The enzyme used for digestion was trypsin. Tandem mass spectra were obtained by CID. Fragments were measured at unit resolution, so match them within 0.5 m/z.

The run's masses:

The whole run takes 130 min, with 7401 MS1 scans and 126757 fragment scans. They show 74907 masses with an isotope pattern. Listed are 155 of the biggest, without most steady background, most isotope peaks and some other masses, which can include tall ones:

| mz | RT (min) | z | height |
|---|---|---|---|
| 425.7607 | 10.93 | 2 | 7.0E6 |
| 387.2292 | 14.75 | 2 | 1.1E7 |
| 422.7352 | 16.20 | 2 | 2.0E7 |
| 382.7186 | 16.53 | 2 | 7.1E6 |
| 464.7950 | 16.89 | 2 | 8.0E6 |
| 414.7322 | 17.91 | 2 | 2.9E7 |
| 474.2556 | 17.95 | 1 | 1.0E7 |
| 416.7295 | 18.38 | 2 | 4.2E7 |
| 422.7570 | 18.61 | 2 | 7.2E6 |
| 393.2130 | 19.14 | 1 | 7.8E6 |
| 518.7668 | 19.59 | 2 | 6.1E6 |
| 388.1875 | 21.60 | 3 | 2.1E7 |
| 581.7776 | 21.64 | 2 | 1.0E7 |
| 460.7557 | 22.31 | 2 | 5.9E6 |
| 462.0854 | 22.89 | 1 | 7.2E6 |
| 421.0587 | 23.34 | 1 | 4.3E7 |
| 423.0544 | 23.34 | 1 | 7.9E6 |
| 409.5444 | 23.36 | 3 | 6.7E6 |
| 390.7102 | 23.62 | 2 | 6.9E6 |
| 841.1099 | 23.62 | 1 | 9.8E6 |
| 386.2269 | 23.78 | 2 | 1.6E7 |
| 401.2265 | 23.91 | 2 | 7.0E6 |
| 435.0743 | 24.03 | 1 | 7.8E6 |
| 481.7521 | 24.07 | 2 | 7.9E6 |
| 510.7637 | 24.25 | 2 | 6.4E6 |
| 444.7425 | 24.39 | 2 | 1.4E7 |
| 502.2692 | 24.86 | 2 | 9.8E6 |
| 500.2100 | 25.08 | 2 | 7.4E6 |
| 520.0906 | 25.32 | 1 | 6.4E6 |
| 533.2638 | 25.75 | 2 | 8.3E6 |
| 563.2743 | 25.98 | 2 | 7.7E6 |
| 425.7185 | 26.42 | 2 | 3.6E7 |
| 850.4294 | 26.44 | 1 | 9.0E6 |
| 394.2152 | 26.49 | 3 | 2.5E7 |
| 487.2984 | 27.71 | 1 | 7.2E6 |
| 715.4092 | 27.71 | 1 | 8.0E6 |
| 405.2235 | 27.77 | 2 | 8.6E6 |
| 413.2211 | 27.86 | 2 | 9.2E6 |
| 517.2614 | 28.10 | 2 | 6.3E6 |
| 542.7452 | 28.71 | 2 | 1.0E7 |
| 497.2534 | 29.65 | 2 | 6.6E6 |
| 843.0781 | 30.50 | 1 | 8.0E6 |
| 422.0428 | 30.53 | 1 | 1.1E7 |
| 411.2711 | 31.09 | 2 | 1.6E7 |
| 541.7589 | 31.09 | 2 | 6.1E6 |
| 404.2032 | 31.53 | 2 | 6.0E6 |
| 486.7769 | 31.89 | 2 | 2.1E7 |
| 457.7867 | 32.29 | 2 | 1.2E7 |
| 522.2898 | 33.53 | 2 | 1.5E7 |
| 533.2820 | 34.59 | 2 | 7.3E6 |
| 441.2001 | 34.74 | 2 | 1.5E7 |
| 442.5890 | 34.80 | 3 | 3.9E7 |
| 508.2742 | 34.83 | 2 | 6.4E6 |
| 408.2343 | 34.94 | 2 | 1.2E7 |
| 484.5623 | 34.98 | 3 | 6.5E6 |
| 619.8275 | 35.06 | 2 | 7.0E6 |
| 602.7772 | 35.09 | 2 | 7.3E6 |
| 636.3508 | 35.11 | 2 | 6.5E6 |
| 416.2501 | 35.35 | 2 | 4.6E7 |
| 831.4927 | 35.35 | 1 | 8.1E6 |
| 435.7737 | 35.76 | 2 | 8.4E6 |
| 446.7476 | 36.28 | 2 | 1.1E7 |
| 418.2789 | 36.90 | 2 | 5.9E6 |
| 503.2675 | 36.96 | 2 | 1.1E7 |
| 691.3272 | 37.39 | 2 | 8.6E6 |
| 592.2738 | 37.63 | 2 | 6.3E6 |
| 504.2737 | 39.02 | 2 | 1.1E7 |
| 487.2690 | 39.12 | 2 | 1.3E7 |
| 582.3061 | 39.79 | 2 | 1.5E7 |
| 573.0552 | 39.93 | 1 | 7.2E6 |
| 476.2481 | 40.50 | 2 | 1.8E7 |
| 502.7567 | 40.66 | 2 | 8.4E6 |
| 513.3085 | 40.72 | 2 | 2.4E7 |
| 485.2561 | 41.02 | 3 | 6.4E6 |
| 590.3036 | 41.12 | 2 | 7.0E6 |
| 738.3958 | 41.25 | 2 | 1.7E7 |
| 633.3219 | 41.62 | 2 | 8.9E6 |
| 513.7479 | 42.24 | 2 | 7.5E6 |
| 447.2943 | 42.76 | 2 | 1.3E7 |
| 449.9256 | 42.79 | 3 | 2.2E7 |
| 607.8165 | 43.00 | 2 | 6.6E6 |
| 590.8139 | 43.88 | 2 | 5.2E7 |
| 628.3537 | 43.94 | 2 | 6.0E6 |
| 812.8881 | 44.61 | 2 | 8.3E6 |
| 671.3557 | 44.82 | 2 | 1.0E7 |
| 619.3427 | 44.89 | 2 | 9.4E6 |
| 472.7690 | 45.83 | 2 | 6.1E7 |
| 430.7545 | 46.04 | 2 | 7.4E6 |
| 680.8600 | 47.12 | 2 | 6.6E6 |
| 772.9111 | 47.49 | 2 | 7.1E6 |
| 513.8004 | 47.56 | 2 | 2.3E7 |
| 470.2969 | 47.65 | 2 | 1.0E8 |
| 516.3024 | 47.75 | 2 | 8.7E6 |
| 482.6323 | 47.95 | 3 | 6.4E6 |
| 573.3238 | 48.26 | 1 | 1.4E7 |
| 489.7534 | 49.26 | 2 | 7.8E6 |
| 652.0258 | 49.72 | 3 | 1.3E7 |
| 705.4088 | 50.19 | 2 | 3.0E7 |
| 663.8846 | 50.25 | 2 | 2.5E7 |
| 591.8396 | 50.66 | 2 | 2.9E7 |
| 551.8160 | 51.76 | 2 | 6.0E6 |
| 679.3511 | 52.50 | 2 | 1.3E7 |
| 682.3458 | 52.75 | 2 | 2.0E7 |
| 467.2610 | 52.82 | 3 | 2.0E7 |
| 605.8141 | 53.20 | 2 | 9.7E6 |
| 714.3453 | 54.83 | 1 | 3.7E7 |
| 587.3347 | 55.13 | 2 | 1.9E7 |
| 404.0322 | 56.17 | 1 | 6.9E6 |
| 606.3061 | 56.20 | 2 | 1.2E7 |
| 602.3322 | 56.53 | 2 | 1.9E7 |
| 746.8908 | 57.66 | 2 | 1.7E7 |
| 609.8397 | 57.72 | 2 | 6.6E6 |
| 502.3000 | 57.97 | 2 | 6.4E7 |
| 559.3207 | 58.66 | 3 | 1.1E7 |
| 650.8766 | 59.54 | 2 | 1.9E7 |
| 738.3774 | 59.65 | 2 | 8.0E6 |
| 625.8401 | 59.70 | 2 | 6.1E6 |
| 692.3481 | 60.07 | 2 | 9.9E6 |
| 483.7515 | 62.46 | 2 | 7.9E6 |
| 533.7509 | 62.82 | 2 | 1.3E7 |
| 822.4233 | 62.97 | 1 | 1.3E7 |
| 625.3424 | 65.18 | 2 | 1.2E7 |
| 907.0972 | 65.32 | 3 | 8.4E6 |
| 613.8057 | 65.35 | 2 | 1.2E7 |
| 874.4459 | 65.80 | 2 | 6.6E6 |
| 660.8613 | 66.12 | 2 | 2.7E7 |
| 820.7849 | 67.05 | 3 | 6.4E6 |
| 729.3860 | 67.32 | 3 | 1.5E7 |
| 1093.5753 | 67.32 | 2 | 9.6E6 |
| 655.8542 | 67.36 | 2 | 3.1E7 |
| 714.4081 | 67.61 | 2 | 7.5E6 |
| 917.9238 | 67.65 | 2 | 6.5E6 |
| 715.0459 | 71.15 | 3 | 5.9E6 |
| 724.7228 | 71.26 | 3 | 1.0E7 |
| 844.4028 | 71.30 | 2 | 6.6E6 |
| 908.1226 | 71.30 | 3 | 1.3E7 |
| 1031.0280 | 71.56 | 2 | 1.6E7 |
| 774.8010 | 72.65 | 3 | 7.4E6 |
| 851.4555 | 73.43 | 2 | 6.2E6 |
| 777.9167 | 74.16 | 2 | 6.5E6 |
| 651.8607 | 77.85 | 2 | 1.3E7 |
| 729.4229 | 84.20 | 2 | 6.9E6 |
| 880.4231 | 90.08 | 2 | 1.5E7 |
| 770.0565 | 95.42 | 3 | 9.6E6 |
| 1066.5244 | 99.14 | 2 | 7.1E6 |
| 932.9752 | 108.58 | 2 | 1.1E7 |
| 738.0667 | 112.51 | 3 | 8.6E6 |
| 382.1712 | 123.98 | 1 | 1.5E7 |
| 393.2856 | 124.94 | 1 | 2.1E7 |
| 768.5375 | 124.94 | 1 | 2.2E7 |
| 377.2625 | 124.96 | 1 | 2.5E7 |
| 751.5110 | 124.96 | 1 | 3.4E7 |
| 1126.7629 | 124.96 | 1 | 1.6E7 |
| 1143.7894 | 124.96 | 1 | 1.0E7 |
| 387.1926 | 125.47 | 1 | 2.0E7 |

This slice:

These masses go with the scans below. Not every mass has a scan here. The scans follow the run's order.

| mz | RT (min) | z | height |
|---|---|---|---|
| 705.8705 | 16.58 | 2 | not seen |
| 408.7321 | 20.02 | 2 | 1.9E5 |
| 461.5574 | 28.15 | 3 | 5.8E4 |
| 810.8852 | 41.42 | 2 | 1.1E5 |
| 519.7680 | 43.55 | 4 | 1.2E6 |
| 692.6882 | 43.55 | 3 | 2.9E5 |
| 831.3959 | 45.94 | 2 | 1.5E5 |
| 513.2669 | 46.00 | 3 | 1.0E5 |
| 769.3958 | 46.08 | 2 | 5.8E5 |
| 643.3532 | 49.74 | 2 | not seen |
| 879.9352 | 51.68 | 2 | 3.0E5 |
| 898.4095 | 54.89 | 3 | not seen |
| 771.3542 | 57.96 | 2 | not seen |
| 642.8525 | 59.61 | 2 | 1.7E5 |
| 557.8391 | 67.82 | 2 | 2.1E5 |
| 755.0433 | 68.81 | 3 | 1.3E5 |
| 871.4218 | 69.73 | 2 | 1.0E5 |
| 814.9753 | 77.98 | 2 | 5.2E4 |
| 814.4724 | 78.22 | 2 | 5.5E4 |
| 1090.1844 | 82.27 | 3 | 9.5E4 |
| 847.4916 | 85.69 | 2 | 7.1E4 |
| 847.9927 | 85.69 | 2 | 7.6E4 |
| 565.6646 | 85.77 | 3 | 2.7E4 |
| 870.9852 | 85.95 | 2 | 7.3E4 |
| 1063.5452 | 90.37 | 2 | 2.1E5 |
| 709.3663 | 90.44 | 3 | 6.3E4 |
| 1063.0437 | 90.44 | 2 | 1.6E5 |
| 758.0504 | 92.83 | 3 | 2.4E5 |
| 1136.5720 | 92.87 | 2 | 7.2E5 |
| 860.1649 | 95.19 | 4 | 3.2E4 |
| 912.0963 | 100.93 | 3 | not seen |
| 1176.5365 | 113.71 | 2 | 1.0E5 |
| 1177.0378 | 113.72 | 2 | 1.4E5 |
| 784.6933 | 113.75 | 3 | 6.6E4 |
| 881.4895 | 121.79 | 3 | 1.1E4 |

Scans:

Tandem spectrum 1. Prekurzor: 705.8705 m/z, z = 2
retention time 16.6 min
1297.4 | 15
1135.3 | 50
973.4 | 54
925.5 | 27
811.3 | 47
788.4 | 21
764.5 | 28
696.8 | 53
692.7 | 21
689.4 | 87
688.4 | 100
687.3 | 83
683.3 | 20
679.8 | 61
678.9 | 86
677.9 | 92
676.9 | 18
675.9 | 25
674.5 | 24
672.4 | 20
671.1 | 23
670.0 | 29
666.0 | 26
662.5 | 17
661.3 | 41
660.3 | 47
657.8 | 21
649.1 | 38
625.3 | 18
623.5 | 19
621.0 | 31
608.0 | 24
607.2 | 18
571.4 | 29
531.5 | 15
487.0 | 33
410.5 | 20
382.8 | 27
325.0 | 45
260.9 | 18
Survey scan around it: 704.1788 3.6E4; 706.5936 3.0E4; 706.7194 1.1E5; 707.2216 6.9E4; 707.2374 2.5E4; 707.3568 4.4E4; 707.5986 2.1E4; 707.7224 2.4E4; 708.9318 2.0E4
Peak labels:
531.5 y4
571.4 y9++
621.0 y10++
623.5 b6
660.3 y5
696.8 p-H2O++
788.4 y6
925.5 y7
Putative peptide: AVVSEHKEELNR (confidence 99%)

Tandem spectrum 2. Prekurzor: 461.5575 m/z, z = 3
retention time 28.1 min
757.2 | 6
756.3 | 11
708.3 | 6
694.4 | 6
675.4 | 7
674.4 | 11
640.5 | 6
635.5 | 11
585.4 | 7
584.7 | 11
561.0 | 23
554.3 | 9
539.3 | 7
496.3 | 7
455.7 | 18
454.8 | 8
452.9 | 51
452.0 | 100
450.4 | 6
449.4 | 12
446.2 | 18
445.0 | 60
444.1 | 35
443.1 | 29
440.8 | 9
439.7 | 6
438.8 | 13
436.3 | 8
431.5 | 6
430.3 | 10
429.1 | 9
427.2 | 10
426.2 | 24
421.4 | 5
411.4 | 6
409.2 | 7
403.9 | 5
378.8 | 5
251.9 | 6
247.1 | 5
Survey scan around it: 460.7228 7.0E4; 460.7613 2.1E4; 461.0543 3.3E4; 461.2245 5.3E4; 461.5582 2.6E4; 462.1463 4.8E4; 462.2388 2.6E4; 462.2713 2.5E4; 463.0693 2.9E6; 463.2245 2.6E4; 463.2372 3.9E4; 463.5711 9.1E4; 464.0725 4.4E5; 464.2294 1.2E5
Peak labels:
444.1 y7++ or b8++
455.7 p-H2O+++
584.7 y10++
635.5 y11++
Putative peptide: LTSHGDLYYEGK (confidence 90%)

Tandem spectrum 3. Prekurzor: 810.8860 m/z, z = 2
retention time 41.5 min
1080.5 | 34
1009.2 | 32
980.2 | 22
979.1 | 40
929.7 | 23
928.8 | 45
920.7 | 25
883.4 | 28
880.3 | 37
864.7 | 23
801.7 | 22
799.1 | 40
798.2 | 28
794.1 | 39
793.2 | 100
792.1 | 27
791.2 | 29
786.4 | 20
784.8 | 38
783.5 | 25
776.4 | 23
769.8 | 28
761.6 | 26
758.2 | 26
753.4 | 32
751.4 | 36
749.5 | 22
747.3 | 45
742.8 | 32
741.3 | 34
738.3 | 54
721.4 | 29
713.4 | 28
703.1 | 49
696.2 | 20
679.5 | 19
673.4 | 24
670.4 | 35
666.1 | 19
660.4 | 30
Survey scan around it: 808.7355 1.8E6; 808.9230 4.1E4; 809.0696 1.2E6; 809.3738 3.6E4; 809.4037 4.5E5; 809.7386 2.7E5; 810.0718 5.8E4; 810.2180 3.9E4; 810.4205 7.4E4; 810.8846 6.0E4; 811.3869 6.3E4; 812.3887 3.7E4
Peak labels:
713.4 a7
738.3 y6
741.3 b7
880.3 y8
883.4 b9
1080.5 y10
Putative peptide: LADQLAEAAC(+57.02)QSSTR (confidence 60%) or something else (confidence 40%)

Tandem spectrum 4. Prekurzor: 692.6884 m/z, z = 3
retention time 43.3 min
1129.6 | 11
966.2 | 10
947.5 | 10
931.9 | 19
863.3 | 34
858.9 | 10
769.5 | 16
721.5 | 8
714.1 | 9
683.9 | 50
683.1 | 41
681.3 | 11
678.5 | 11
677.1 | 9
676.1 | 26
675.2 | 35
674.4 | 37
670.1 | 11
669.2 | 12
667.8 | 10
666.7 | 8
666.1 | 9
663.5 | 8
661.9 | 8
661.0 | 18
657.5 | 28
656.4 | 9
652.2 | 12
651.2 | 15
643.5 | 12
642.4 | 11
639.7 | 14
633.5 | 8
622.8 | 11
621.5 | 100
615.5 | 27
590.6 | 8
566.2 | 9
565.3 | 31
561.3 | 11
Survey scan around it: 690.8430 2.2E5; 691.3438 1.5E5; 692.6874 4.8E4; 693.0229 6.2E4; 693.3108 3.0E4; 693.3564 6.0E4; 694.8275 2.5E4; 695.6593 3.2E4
Peak labels:
565.3 y10++
621.5 y17+++
678.5 y12++
714.1 y13++
721.5 b7
863.3 y16++
931.9 y17++
947.5 b9
1129.6 y10
Putative peptide: TLHGLQAPEPASHTLFNDK (confidence 90%)

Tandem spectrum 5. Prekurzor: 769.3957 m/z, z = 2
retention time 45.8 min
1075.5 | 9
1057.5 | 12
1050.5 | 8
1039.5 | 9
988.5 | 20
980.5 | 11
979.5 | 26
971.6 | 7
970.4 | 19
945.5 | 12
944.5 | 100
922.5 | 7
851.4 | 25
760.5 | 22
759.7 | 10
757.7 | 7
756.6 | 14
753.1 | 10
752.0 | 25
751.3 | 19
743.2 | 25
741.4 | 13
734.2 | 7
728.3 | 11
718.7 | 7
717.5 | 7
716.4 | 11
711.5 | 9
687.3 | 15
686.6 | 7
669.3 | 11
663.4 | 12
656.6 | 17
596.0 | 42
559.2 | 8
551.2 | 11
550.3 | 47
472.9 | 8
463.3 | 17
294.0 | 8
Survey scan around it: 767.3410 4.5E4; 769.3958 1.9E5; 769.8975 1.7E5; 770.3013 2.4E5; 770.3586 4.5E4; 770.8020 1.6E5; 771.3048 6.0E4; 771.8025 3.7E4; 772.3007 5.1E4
Peak labels:
463.3 y4
550.3 y5
551.2 y5 isotope
559.2 b6
663.4 y6
669.3 b8-H2O
687.3 b8
760.5 p-H2O++
851.4 y8
922.5 y9
970.4 b11-H2O
971.6 b11-H2O isotope
979.5 y10
980.5 y10 isotope
988.5 b11
1050.5 y11
1057.5 b12-H2O
1075.5 b12
Putative peptide: ISSEAAGASTISPLPH (confidence 99%)

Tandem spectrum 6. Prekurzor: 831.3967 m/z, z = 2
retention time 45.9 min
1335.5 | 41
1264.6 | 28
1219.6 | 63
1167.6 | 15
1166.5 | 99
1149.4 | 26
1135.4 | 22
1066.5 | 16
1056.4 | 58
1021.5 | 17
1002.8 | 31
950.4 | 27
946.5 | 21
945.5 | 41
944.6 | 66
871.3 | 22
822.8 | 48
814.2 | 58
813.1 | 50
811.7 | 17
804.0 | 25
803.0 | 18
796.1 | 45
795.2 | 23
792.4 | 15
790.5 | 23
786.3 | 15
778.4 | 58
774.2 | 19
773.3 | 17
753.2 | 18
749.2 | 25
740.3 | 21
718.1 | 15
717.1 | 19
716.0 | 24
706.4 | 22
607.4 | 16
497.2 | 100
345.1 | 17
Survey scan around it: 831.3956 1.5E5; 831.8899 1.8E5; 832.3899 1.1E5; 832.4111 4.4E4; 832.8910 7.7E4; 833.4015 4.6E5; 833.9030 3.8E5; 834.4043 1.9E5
Peak labels:
706.4 y6
716.0 y13-H2O++
753.2 y14++
803.0 y15++
822.8 p-H2O++
950.4 y8
1021.5 y9
1135.4 y10
1264.6 y11
1335.5 y12
Putative peptide: GVGIAENADELEETSK (confidence 99%)

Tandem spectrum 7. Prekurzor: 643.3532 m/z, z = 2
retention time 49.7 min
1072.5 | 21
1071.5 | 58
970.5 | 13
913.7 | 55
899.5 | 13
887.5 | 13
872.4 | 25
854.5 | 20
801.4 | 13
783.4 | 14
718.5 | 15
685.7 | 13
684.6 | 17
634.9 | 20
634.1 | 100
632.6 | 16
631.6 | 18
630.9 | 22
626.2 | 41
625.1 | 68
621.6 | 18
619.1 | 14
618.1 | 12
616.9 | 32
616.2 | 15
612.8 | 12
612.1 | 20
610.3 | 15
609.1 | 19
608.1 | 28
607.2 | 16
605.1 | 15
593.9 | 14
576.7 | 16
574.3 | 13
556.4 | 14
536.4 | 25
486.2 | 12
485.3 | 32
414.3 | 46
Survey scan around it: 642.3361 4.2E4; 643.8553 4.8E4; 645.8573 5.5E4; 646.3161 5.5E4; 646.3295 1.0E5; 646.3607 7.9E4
Peak labels:
414.3 y4
485.3 y5
486.2 y5 isotope
536.4 y11++
556.4 y6
634.1 p-H2O++
783.4 b8-H2O
801.4 b8
872.4 b9
899.5 y9
970.5 y10
1071.5 y11
1072.5 y11 isotope
Putative peptide: TITADDLAAPGLK (confidence 99%)

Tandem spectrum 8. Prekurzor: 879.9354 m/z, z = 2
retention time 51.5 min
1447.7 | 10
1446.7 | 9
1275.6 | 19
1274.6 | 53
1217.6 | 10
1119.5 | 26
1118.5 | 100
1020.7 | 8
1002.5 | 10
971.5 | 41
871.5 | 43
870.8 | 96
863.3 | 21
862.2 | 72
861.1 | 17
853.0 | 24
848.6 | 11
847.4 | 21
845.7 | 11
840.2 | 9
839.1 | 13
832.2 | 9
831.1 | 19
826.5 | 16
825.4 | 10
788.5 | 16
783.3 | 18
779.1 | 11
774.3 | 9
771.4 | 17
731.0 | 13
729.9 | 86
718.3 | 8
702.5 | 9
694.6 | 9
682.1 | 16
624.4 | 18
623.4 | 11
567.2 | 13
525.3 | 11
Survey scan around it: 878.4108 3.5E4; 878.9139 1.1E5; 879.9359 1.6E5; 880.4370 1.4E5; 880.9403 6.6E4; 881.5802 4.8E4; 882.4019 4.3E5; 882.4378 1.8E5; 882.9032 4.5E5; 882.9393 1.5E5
Peak labels:
525.3 b6-NH3
567.2 y5
623.4 b7-H2O
624.4 b7-NH3
771.4 b8-NH3
783.3 y7
788.5 b8
870.8 p-H2O++
971.5 y9
1118.5 y10
1119.5 y10 isotope
1217.6 y11
1274.6 y12
1275.6 y12 isotope
1446.7 y14
1447.7 y14 isotope
Putative peptide: QLATAGVFTSTDAGTYR (confidence 99%)

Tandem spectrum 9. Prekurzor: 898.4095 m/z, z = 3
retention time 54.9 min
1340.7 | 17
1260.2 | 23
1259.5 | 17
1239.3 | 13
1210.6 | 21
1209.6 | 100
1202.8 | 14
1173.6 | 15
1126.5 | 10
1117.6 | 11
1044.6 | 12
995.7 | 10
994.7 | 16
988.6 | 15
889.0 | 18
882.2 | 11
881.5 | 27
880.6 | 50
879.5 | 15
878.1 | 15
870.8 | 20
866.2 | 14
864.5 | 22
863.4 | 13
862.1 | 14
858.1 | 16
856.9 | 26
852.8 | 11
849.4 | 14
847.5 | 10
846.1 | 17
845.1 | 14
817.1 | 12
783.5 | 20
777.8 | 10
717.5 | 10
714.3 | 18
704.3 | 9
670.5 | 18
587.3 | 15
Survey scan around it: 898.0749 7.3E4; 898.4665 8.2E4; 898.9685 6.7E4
Peak labels:
704.3 y5
864.5 y6
988.6 y15++
994.7 b16++
1202.8 b19++
1259.5 b20++
Putative peptide: SQMLQQSIC(+57.02)HVMQQQC(+57.02)C(+57.02)QQLR selected as M+2 (confidence 35%) or something else (confidence 65%)

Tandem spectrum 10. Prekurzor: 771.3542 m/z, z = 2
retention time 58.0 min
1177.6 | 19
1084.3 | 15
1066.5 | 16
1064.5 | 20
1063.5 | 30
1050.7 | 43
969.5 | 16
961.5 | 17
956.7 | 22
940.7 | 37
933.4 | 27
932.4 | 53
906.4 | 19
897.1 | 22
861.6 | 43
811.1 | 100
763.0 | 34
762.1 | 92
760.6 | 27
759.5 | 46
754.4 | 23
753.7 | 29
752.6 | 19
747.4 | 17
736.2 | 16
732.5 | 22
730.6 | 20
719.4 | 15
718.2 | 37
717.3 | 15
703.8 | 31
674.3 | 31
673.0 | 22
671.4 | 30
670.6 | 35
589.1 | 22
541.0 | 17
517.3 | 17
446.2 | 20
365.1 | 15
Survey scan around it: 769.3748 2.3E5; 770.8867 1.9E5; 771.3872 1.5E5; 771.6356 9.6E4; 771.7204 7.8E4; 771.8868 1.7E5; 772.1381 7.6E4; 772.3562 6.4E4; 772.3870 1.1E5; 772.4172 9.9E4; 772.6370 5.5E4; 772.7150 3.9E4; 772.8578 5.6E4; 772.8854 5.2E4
Peak labels:
759.5 y7
760.6 y7 isotope
762.1 p-H2O++
906.4 y8
969.5 b8
1066.5 y9
1177.6 y10-NH3
Putative peptide: EAFQC(+57.02)FGEVVEAR (confidence 60%) or something else (confidence 40%)

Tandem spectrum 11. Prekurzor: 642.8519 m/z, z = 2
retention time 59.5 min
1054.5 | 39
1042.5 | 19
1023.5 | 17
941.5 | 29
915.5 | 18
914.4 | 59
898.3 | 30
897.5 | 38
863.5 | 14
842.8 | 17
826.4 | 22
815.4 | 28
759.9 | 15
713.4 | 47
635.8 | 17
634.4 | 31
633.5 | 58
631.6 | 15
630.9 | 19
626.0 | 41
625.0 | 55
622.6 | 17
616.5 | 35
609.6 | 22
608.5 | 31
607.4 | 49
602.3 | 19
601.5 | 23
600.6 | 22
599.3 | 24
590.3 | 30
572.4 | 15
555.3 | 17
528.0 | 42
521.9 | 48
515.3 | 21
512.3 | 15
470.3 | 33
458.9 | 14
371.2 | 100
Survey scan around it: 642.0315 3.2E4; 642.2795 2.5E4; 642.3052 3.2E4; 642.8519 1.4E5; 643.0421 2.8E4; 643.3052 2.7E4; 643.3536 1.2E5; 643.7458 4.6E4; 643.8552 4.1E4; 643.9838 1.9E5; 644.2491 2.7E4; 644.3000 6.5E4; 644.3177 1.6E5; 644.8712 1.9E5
Peak labels:
371.2 y3
470.3 y4
528.0 y9++
572.4 b5
599.3 y5
633.5 p-H2O++
713.4 y6
815.4 b7
826.4 y7
914.4 b8
915.5 b8 isotope
941.5 y8
1054.5 y9
Putative peptide: VMLDLNEVPVR (confidence 99%)

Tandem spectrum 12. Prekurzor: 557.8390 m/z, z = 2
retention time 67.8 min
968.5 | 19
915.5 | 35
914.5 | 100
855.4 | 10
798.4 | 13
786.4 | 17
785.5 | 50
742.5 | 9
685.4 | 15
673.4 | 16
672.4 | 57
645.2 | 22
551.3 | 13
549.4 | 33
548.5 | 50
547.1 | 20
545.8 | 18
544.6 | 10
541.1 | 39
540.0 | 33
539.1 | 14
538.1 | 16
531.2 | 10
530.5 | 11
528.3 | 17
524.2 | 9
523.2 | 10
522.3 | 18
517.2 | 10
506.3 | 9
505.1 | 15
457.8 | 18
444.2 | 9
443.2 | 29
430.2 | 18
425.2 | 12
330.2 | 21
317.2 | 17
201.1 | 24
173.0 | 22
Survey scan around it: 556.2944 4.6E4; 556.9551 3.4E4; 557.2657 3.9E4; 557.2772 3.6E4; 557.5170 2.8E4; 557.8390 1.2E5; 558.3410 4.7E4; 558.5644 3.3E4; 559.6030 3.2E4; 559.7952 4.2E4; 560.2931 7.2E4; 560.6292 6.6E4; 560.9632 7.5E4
Peak labels:
173.0 a2
201.1 b2
317.2 y3
330.2 b3
425.2 b4-H2O
430.2 y4
443.2 b4
444.2 b4 isotope
457.8 y8++
528.3 a5
548.5 p-H2O++
672.4 y6
673.4 y6 isotope
685.4 b6
785.5 y7
786.4 y7 isotope
798.4 b7
855.4 b8
914.5 y8
915.5 y8 isotope
968.5 b9
Putative peptide: SLELIELGLK (confidence 99%)

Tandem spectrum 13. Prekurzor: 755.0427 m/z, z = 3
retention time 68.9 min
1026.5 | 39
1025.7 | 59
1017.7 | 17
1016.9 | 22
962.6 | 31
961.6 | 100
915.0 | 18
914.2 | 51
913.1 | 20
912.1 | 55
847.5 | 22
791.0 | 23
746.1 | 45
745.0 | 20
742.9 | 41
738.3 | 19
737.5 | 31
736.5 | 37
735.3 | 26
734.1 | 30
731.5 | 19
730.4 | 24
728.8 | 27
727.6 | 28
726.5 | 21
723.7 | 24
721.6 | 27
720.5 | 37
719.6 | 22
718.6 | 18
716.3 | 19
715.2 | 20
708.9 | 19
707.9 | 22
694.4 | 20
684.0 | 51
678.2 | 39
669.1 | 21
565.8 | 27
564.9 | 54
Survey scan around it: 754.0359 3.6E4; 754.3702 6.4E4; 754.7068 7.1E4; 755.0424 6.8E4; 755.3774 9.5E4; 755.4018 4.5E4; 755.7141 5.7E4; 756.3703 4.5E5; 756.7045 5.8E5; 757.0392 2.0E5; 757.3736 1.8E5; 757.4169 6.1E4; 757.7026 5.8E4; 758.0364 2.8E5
Peak labels:
669.1 y11++
684.0 y17+++
726.5 y12++
791.0 y13++
847.5 y14++
912.1 y15++
961.6 y16++
1025.7 y17++
Putative peptide: VLQVELEDETEKMDELVSR selected as M+1 (confidence 90%)

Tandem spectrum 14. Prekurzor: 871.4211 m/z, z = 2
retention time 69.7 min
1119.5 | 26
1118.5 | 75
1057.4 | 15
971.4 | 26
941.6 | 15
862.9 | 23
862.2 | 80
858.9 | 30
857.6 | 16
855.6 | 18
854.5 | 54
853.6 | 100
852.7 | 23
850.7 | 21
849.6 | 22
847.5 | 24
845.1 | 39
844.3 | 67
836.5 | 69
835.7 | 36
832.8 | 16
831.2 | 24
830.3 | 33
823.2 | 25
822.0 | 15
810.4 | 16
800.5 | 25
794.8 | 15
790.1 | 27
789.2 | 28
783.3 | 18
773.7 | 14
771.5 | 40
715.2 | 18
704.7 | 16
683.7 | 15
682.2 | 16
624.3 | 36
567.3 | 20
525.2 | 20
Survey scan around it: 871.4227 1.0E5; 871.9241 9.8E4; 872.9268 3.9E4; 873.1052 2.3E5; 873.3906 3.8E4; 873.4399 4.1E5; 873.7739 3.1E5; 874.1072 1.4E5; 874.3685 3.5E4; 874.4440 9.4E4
Against scan 8, the neutral mass is about 17.03 Da lighter. Shared peaks include that scan's y5, y7, y9 and y10. Shifted by that mass: scan 8's b8 to 771.5.
Peak labels:
525.2 b6
567.3 y5
624.3 b7
682.2 y6
771.5 b8
783.3 y7
862.2 p-H2O++
941.6 b10-H2O
971.4 y9
1118.5 y10
1119.5 y10 isotope
Putative peptide: (-17.03)-QLATAGVFTSTDAGTYR (confidence 90%)

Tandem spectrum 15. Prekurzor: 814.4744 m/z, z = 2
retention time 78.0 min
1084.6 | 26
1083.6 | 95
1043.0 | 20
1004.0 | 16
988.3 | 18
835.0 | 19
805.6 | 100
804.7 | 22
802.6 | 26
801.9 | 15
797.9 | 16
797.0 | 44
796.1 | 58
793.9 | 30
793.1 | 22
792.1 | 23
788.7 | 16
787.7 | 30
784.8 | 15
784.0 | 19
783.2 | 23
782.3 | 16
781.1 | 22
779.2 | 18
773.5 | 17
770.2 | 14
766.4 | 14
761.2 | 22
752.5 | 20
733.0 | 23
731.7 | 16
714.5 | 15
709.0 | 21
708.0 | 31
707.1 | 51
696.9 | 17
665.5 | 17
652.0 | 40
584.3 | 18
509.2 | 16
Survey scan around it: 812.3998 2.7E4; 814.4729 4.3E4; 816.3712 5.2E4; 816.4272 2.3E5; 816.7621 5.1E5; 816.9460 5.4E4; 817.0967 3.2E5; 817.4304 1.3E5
Peak labels:
805.6 p-H2O++
1083.6 y11
1084.6 y11 isotope
Putative peptide: VSLSGTPAGPLVALAFK (confidence 60%) or something else (confidence 40%)

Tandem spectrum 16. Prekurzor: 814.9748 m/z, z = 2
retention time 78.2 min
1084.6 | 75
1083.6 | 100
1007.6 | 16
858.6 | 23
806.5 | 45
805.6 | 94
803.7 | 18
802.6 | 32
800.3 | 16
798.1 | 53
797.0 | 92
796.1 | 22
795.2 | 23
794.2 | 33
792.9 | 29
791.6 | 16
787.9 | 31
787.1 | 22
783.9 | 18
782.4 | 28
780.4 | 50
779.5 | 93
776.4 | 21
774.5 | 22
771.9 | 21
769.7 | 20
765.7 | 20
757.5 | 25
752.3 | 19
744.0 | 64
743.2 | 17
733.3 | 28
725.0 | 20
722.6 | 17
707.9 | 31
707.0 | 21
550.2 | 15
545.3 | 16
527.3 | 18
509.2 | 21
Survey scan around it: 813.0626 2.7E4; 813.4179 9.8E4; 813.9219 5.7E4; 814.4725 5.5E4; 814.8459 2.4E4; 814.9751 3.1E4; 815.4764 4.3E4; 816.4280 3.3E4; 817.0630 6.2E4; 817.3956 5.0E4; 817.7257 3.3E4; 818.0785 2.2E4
Peak labels:
527.3 b6-H2O
545.3 b6
752.3 b9-H2O
805.6 p-H2O++
858.6 y8
1083.6 y11
1084.6 y11 isotope
Putative peptide: VSLSGTPAGPLVALAFK selected as M+1 (confidence 40%) or something else (confidence 60%)

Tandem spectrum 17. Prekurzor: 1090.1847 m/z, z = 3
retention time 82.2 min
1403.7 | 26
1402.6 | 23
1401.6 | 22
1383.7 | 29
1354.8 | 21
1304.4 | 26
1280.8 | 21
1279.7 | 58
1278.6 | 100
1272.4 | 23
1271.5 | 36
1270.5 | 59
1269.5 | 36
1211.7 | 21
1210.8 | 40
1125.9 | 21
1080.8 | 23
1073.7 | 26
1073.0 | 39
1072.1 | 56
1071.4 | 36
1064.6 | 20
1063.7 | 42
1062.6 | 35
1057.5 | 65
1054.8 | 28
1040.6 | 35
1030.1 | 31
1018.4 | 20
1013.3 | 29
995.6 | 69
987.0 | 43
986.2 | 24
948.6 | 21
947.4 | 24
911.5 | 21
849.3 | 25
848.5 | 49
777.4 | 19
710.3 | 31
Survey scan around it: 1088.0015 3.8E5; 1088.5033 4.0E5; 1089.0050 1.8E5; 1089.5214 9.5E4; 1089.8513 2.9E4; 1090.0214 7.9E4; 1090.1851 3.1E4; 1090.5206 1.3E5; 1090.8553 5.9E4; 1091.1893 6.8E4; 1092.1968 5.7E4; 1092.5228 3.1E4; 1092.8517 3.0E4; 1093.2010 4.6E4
Peak labels:
848.5 y7
849.3 y7 isotope
947.4 y8
995.6 b17++
1018.4 y9
1030.1 y17++
1125.9 b19++
1210.8 b21++
1278.6 y11
1279.7 y11 isotope
1402.6 b24++
Putative peptide: FSDFGNEDALIWHETNIPYAVWTPTSTR selected as M+1 (confidence 60%) or something else (confidence 40%)

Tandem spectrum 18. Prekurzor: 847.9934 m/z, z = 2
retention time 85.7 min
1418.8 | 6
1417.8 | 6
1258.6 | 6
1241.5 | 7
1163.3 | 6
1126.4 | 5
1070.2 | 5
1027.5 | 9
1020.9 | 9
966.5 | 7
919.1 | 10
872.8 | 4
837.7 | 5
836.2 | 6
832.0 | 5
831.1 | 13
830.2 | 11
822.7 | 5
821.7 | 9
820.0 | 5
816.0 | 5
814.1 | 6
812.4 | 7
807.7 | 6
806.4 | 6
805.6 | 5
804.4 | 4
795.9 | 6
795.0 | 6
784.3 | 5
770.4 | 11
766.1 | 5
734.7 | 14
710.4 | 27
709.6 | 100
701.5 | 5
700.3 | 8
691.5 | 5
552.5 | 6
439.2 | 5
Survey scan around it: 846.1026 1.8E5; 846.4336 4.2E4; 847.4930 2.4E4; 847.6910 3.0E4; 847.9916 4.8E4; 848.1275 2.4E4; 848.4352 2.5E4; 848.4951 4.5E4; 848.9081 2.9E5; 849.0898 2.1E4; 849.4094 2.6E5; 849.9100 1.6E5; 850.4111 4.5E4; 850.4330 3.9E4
Peak labels: nothing assigned
Putative peptide: not identified

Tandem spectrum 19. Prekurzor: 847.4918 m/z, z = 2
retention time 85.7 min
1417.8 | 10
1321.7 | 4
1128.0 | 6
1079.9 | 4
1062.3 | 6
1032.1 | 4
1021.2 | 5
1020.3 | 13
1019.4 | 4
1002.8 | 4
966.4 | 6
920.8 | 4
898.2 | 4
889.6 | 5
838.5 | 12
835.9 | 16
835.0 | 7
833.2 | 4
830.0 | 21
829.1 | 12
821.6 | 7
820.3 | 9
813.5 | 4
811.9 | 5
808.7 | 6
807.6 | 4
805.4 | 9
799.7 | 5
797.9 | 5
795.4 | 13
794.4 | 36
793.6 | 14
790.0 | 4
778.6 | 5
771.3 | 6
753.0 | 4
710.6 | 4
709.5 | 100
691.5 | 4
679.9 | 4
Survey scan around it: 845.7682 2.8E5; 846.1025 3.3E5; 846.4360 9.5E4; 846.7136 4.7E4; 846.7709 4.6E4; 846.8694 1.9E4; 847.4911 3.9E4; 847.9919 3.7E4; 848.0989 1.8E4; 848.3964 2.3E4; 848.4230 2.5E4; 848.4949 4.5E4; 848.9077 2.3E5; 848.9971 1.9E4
Peak labels:
709.5 y13++
805.4 y7
838.5 p-H2O++
889.6 b8
1321.7 b12
1417.8 y13
Putative peptide: YIPLTSTLEGFVILK (confidence 90%)

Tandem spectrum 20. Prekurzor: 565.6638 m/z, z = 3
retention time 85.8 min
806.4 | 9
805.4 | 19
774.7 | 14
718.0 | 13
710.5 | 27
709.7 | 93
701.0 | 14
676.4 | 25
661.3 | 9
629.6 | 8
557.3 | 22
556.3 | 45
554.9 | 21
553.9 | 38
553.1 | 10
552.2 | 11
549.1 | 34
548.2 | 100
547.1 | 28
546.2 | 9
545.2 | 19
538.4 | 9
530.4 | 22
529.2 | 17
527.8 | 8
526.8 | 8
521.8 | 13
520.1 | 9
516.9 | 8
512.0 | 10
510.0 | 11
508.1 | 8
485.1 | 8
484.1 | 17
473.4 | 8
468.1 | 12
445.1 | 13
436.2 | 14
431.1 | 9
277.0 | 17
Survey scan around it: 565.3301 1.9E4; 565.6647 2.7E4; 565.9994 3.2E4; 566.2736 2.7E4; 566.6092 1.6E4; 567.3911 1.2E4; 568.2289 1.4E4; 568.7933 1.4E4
Peak labels:
277.0 b2
510.0 b9++ or y9++
538.4 b10++
553.9 y10++
661.3 b12++ or y12++
676.4 y6
709.7 y13++
718.0 b13++
805.4 y7
806.4 y7 isotope
Putative peptide: YIPLTSTLEGFVILK selected as M+1 (confidence 70%) or something else (confidence 30%)

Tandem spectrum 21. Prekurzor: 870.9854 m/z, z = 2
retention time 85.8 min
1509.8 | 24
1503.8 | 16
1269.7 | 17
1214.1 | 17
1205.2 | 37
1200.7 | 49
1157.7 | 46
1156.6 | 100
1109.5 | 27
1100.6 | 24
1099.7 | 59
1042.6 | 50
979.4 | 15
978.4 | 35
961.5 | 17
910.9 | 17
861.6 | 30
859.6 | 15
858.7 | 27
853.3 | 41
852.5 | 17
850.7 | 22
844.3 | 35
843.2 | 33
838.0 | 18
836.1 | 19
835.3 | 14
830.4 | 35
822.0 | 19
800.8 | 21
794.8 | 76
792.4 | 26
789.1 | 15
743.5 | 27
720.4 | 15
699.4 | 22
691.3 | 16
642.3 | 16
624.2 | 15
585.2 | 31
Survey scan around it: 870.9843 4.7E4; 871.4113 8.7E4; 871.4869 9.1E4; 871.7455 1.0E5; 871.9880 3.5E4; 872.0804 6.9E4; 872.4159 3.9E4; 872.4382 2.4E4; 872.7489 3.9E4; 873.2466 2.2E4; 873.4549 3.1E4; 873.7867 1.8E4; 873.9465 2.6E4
Peak labels:
585.2 b6
624.2 b7-H2O
642.3 b7
699.4 b8
720.4 y14++
844.3 y7
1042.6 y9
1099.7 y10
1100.6 y10 isotope
1156.6 y11
1157.7 y11 isotope
1269.7 y12
1509.8 b15
Putative peptide: DSVVALGGPTWTVLLGR (confidence 90%)

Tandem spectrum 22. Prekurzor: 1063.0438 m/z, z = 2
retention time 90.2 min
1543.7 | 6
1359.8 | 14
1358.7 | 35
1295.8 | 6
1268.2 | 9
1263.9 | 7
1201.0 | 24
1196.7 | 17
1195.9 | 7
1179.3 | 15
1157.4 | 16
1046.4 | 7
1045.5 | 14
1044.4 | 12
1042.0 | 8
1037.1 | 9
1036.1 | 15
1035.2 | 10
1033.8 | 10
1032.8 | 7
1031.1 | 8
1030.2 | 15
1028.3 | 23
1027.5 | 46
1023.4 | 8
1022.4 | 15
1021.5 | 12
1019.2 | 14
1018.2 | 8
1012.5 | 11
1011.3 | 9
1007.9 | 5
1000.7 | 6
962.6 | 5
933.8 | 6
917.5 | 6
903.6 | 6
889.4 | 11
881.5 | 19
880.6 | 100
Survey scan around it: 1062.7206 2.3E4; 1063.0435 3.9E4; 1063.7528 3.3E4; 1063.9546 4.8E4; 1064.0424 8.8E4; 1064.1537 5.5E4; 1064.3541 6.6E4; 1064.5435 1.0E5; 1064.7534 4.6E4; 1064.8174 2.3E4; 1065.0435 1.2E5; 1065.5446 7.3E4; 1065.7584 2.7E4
Peak labels:
889.4 y8-NH3
1358.7 y12
1359.8 y12 isotope
Putative peptide: DASYTTQPLELLNSLGFQK (confidence 60%) or something else (confidence 40%)

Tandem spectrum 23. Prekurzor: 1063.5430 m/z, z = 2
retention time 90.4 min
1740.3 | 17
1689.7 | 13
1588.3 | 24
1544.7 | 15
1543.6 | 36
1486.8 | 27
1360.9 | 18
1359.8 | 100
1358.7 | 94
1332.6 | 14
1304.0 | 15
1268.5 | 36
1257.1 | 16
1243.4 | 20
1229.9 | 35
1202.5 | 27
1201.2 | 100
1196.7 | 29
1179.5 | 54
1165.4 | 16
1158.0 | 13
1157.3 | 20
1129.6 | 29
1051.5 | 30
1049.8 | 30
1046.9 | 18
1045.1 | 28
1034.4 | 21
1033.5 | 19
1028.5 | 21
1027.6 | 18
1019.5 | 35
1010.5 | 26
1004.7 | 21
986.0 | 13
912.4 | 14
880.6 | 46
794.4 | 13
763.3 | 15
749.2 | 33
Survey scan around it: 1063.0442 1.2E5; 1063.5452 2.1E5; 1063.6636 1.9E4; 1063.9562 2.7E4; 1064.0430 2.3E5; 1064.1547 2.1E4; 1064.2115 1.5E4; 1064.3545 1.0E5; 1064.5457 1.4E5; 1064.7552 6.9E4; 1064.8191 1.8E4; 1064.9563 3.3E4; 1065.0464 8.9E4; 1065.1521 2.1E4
Peak labels:
749.2 b7-H2O
794.4 y14++
1019.5 y9
1202.5 b11-NH3
1332.6 b12
1358.7 y12
1359.8 y12 isotope
1486.8 y13
Putative peptide: DASYTTQPLELLNSLGFQK selected as M+1 (confidence 75%) or something else (confidence 25%)

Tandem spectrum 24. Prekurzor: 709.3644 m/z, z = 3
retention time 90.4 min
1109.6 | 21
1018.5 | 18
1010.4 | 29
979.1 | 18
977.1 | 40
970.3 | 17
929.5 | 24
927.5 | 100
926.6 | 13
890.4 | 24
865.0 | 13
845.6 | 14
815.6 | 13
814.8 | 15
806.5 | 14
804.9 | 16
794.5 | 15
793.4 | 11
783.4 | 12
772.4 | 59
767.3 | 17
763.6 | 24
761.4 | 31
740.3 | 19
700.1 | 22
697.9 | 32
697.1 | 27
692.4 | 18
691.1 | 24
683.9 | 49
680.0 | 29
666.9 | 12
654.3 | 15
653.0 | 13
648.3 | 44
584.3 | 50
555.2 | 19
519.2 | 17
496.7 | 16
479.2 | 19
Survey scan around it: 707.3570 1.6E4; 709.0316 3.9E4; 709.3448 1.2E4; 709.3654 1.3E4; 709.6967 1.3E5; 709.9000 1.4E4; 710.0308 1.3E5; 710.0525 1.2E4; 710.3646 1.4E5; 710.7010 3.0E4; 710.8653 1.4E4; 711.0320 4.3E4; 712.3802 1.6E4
Peak labels:
479.2 y4
666.9 b12++
680.0 y12++
767.3 b7 or b14++
793.4 y7
794.5 y14++
926.6 y16++
970.3 y17++
Putative peptide: DASYTTQPLELLNSLGFQK selected as M+1 (confidence 75%) or something else (confidence 25%)

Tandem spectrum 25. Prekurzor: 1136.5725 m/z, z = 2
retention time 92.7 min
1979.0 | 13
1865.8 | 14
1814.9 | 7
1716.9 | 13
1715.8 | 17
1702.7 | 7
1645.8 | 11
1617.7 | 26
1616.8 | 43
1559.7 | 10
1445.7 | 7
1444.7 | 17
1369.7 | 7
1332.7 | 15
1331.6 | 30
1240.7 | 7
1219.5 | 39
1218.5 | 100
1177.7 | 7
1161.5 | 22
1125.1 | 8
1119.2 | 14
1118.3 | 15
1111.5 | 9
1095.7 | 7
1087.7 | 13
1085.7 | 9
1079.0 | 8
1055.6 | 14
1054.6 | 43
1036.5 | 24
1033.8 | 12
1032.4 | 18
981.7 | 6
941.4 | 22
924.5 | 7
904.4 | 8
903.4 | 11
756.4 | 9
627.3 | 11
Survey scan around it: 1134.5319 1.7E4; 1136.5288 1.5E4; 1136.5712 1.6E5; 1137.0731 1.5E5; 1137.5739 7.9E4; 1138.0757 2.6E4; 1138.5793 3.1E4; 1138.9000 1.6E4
Peak labels:
627.3 y5
756.4 y6
903.4 y7
904.4 y7 isotope
924.5 b9-NH3
941.4 b9
1032.4 y8
1036.5 b10-H2O or y18++
1054.6 b10
1055.6 b10 isotope
1111.5 b11
1161.5 y9
1218.5 y10
1219.5 y10 isotope
1240.7 b12
1331.6 y11
1332.7 y11 isotope
1369.7 b13
1444.7 y12
1445.7 y12 isotope
1559.7 y13
1616.8 y14
1617.7 y14 isotope
1645.8 b15
1702.7 b16
1715.8 y15
1716.9 y15 isotope
1814.9 y16
1865.8 b17
1979.0 b18
Putative peptide: ISQEVVGDLLGEEFEGYIFK (confidence 99%)

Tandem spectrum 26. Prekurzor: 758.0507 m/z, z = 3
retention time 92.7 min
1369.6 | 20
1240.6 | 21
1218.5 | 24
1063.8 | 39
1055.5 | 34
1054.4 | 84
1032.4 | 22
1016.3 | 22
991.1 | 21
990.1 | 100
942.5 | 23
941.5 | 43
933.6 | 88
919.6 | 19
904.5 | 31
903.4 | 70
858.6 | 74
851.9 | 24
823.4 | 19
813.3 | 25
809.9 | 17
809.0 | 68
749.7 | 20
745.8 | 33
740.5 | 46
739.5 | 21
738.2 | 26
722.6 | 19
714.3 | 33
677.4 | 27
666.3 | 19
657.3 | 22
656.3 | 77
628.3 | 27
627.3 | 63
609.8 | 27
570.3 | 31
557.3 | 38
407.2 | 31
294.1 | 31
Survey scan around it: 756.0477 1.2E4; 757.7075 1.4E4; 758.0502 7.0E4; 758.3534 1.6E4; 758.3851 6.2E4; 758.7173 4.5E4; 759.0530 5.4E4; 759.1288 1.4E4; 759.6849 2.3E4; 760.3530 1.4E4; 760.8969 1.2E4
Same neutral mass as scan 25, in a different charge state and at about the same time. Shared peaks include scan 25's b9, b12, b13, y5, y7, y8 and y10.
Peak labels:
294.1 y2
407.2 y3
557.3 b5
570.3 y4
609.8 y10++
627.3 y5
628.3 y5 isotope
656.3 b6
657.3 b6 isotope
666.3 y11++
722.6 y12++
749.7 b14-H2O++
809.0 y14++
823.4 b15++
851.9 b16++
858.6 y15++
903.4 y7
904.5 y7 isotope
933.6 b17++
941.5 b9
942.5 b9 isotope
990.1 b18++
1032.4 y8
1054.4 b10 or b19-H2O++
1063.8 b19++
1218.5 y10
1240.6 b12
1369.6 b13
Putative peptide: ISQEVVGDLLGEEFEGYIFK (confidence 99%)

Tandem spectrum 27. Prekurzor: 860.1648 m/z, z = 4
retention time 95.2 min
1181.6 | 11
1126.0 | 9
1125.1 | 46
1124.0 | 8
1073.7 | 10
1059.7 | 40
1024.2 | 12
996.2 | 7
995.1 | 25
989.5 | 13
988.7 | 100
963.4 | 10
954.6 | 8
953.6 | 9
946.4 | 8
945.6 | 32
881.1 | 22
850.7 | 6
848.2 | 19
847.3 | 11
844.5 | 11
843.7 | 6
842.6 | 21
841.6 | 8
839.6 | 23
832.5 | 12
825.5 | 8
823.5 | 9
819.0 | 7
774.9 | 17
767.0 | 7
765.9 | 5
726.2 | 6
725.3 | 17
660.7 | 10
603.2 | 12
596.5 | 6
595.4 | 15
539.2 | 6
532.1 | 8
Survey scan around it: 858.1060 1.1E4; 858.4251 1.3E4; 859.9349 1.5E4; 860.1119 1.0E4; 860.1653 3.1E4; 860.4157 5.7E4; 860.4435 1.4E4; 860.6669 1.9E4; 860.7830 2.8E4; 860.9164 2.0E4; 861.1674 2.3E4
Peak labels:
532.1 b5-NH3
595.4 b11++
660.7 b12++
725.3 b13++
767.0 y13++
774.9 b14++
823.5 y14++
839.6 b15++
848.2 b8
881.1 y15++
945.6 y16++
953.6 b17++
963.4 y8 or b9
995.1 y17++
1059.7 y18++
1124.0 b20++
1125.1 y19++
1181.6 y20++
Putative peptide: HNAEPEAVDLLMEVEDLDLLVEHVDSTNYK (confidence 90%)

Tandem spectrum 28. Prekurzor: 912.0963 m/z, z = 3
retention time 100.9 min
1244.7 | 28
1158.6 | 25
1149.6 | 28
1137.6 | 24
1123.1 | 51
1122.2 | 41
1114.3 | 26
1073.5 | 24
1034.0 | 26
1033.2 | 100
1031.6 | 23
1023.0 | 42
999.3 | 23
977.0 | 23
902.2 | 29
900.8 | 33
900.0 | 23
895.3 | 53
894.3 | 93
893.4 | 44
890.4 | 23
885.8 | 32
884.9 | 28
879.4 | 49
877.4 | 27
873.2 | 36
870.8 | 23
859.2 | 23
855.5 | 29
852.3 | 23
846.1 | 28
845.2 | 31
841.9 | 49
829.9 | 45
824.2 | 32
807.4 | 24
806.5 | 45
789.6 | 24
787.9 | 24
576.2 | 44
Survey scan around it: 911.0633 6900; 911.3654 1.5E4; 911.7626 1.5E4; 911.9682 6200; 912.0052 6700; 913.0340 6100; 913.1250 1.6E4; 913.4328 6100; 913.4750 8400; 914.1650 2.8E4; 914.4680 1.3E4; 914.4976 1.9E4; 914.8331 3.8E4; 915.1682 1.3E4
Peak labels:
576.2 y5
806.5 y14++
841.9 y15++
845.2 b16++
885.8 y16++
1023.0 b19++
1114.3 b21-H2O++
1122.2 b11
1123.1 b21++
1137.6 y21++
1149.6 b22-H2O++
1158.6 b22++
Putative peptide: DSEQSSQAMSAPEELVQQVLSAGWR selected as M+1 (confidence 60%) or something else (confidence 40%)

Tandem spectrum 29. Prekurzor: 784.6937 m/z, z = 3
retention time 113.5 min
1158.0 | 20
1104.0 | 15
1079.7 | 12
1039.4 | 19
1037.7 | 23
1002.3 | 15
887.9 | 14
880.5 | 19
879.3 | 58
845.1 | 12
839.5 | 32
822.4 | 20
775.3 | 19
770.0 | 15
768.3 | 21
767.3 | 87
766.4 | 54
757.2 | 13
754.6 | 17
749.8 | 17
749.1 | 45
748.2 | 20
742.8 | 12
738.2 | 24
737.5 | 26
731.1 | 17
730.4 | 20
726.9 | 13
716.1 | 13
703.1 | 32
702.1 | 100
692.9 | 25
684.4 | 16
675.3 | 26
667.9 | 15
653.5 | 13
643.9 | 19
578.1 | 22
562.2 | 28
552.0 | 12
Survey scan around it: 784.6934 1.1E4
Peak labels:
562.2 y5
578.1 b5
675.3 y6
692.9 b13-H2O++
702.1 b13++
737.5 b14++
822.4 y7
839.5 b16++
879.3 y8
887.9 y17++
1037.7 y20++
Putative peptide: DYADLTAYFAEAAAGFLNDADK (confidence 90%)

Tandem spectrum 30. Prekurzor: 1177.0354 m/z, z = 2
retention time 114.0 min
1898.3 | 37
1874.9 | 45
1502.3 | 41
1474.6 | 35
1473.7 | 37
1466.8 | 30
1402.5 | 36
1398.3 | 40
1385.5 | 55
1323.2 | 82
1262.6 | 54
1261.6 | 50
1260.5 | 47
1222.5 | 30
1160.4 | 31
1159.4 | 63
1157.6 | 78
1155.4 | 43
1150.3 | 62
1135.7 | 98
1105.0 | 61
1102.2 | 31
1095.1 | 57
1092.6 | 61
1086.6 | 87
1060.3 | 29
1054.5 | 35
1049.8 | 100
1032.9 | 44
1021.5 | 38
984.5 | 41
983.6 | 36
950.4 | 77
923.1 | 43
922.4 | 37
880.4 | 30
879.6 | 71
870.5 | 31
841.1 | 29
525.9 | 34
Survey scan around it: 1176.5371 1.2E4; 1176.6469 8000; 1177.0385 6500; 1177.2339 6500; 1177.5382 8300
Peak labels:
879.6 y8
950.4 y9
1021.5 y10
1060.3 b9
1092.6 y11
1260.5 b11
1402.5 b13
1473.7 b14
1474.6 b14 isotope
Putative peptide: DYADLTAYFAEAAAGFLNDADK selected as M+1 (confidence 60%) or something else (confidence 40%)

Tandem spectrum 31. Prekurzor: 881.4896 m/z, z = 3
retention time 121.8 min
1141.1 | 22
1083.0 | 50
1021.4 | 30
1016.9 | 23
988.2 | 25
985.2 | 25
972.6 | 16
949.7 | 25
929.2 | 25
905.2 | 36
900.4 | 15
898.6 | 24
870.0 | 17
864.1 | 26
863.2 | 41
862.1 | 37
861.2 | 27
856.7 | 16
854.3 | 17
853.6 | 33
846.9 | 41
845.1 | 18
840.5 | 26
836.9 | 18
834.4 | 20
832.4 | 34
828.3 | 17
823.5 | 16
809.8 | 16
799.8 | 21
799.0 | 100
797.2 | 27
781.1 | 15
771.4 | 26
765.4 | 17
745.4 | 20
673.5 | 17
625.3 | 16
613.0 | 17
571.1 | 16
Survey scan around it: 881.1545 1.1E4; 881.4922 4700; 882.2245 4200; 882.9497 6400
Peak labels:
673.5 y6
836.9 y15++
840.5 y8-NH3
898.6 b8
985.2 y18++
1141.1 b21++
Putative peptide: GQYPILIIAEDIEQEALATLVVNK selected as M+2 (confidence 50%) or something else (confidence 50%)

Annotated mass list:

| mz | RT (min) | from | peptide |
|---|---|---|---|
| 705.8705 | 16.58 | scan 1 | AVVSEHKEELNR |
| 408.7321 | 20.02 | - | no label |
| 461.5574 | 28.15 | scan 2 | LTSHGDLYYEGK |
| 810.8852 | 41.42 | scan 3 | LADQLAEAAC(+57.02)QSSTR (uncertain) |
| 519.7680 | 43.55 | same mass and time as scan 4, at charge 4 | TLHGLQAPEPASHTLFNDK |
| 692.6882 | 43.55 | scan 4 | TLHGLQAPEPASHTLFNDK |
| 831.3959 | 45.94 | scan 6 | GVGIAENADELEETSK |
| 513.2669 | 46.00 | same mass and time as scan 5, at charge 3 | ISSEAAGASTISPLPH |
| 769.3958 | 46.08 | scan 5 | ISSEAAGASTISPLPH |
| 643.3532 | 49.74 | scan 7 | TITADDLAAPGLK |
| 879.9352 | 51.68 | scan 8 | QLATAGVFTSTDAGTYR |
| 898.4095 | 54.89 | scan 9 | SQMLQQSIC(+57.02)HVMQQQC(+57.02)C(+57.02)QQLR selected as M+2 (only a guess) |
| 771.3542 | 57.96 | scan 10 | EAFQC(+57.02)FGEVVEAR (uncertain) |
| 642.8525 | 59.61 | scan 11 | VMLDLNEVPVR |
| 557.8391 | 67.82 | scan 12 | SLELIELGLK |
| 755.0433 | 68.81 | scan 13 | VLQVELEDETEKMDELVSR selected as M+1 |
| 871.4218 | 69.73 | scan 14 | (-17.03)-QLATAGVFTSTDAGTYR |
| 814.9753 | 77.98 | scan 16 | VSLSGTPAGPLVALAFK selected as M+1 (only a guess) |
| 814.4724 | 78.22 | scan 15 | VSLSGTPAGPLVALAFK (uncertain) |
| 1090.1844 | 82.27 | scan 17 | FSDFGNEDALIWHETNIPYAVWTPTSTR selected as M+1 (uncertain) |
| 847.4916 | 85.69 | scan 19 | YIPLTSTLEGFVILK |
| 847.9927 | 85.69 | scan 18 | no label |
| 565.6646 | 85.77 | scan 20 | YIPLTSTLEGFVILK selected as M+1 (uncertain) |
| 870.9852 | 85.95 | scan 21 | DSVVALGGPTWTVLLGR |
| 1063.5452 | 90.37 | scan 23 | DASYTTQPLELLNSLGFQK selected as M+1 (uncertain) |
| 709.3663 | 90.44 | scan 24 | DASYTTQPLELLNSLGFQK selected as M+1 (uncertain) |
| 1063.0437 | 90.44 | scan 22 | DASYTTQPLELLNSLGFQK (uncertain) |
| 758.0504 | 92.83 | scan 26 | ISQEVVGDLLGEEFEGYIFK |
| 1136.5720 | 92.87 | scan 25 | ISQEVVGDLLGEEFEGYIFK |
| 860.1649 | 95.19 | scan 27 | HNAEPEAVDLLMEVEDLDLLVEHVDSTNYK |
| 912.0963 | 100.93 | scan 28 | DSEQSSQAMSAPEELVQQVLSAGWR selected as M+1 (uncertain) |
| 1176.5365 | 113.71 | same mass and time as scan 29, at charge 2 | DYADLTAYFAEAAAGFLNDADK |
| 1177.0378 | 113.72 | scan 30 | DYADLTAYFAEAAAGFLNDADK selected as M+1 (uncertain) |
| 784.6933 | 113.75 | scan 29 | DYADLTAYFAEAAAGFLNDADK |
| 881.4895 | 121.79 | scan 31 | GQYPILIIAEDIEQEALATLVVNK selected as M+2 (uncertain) |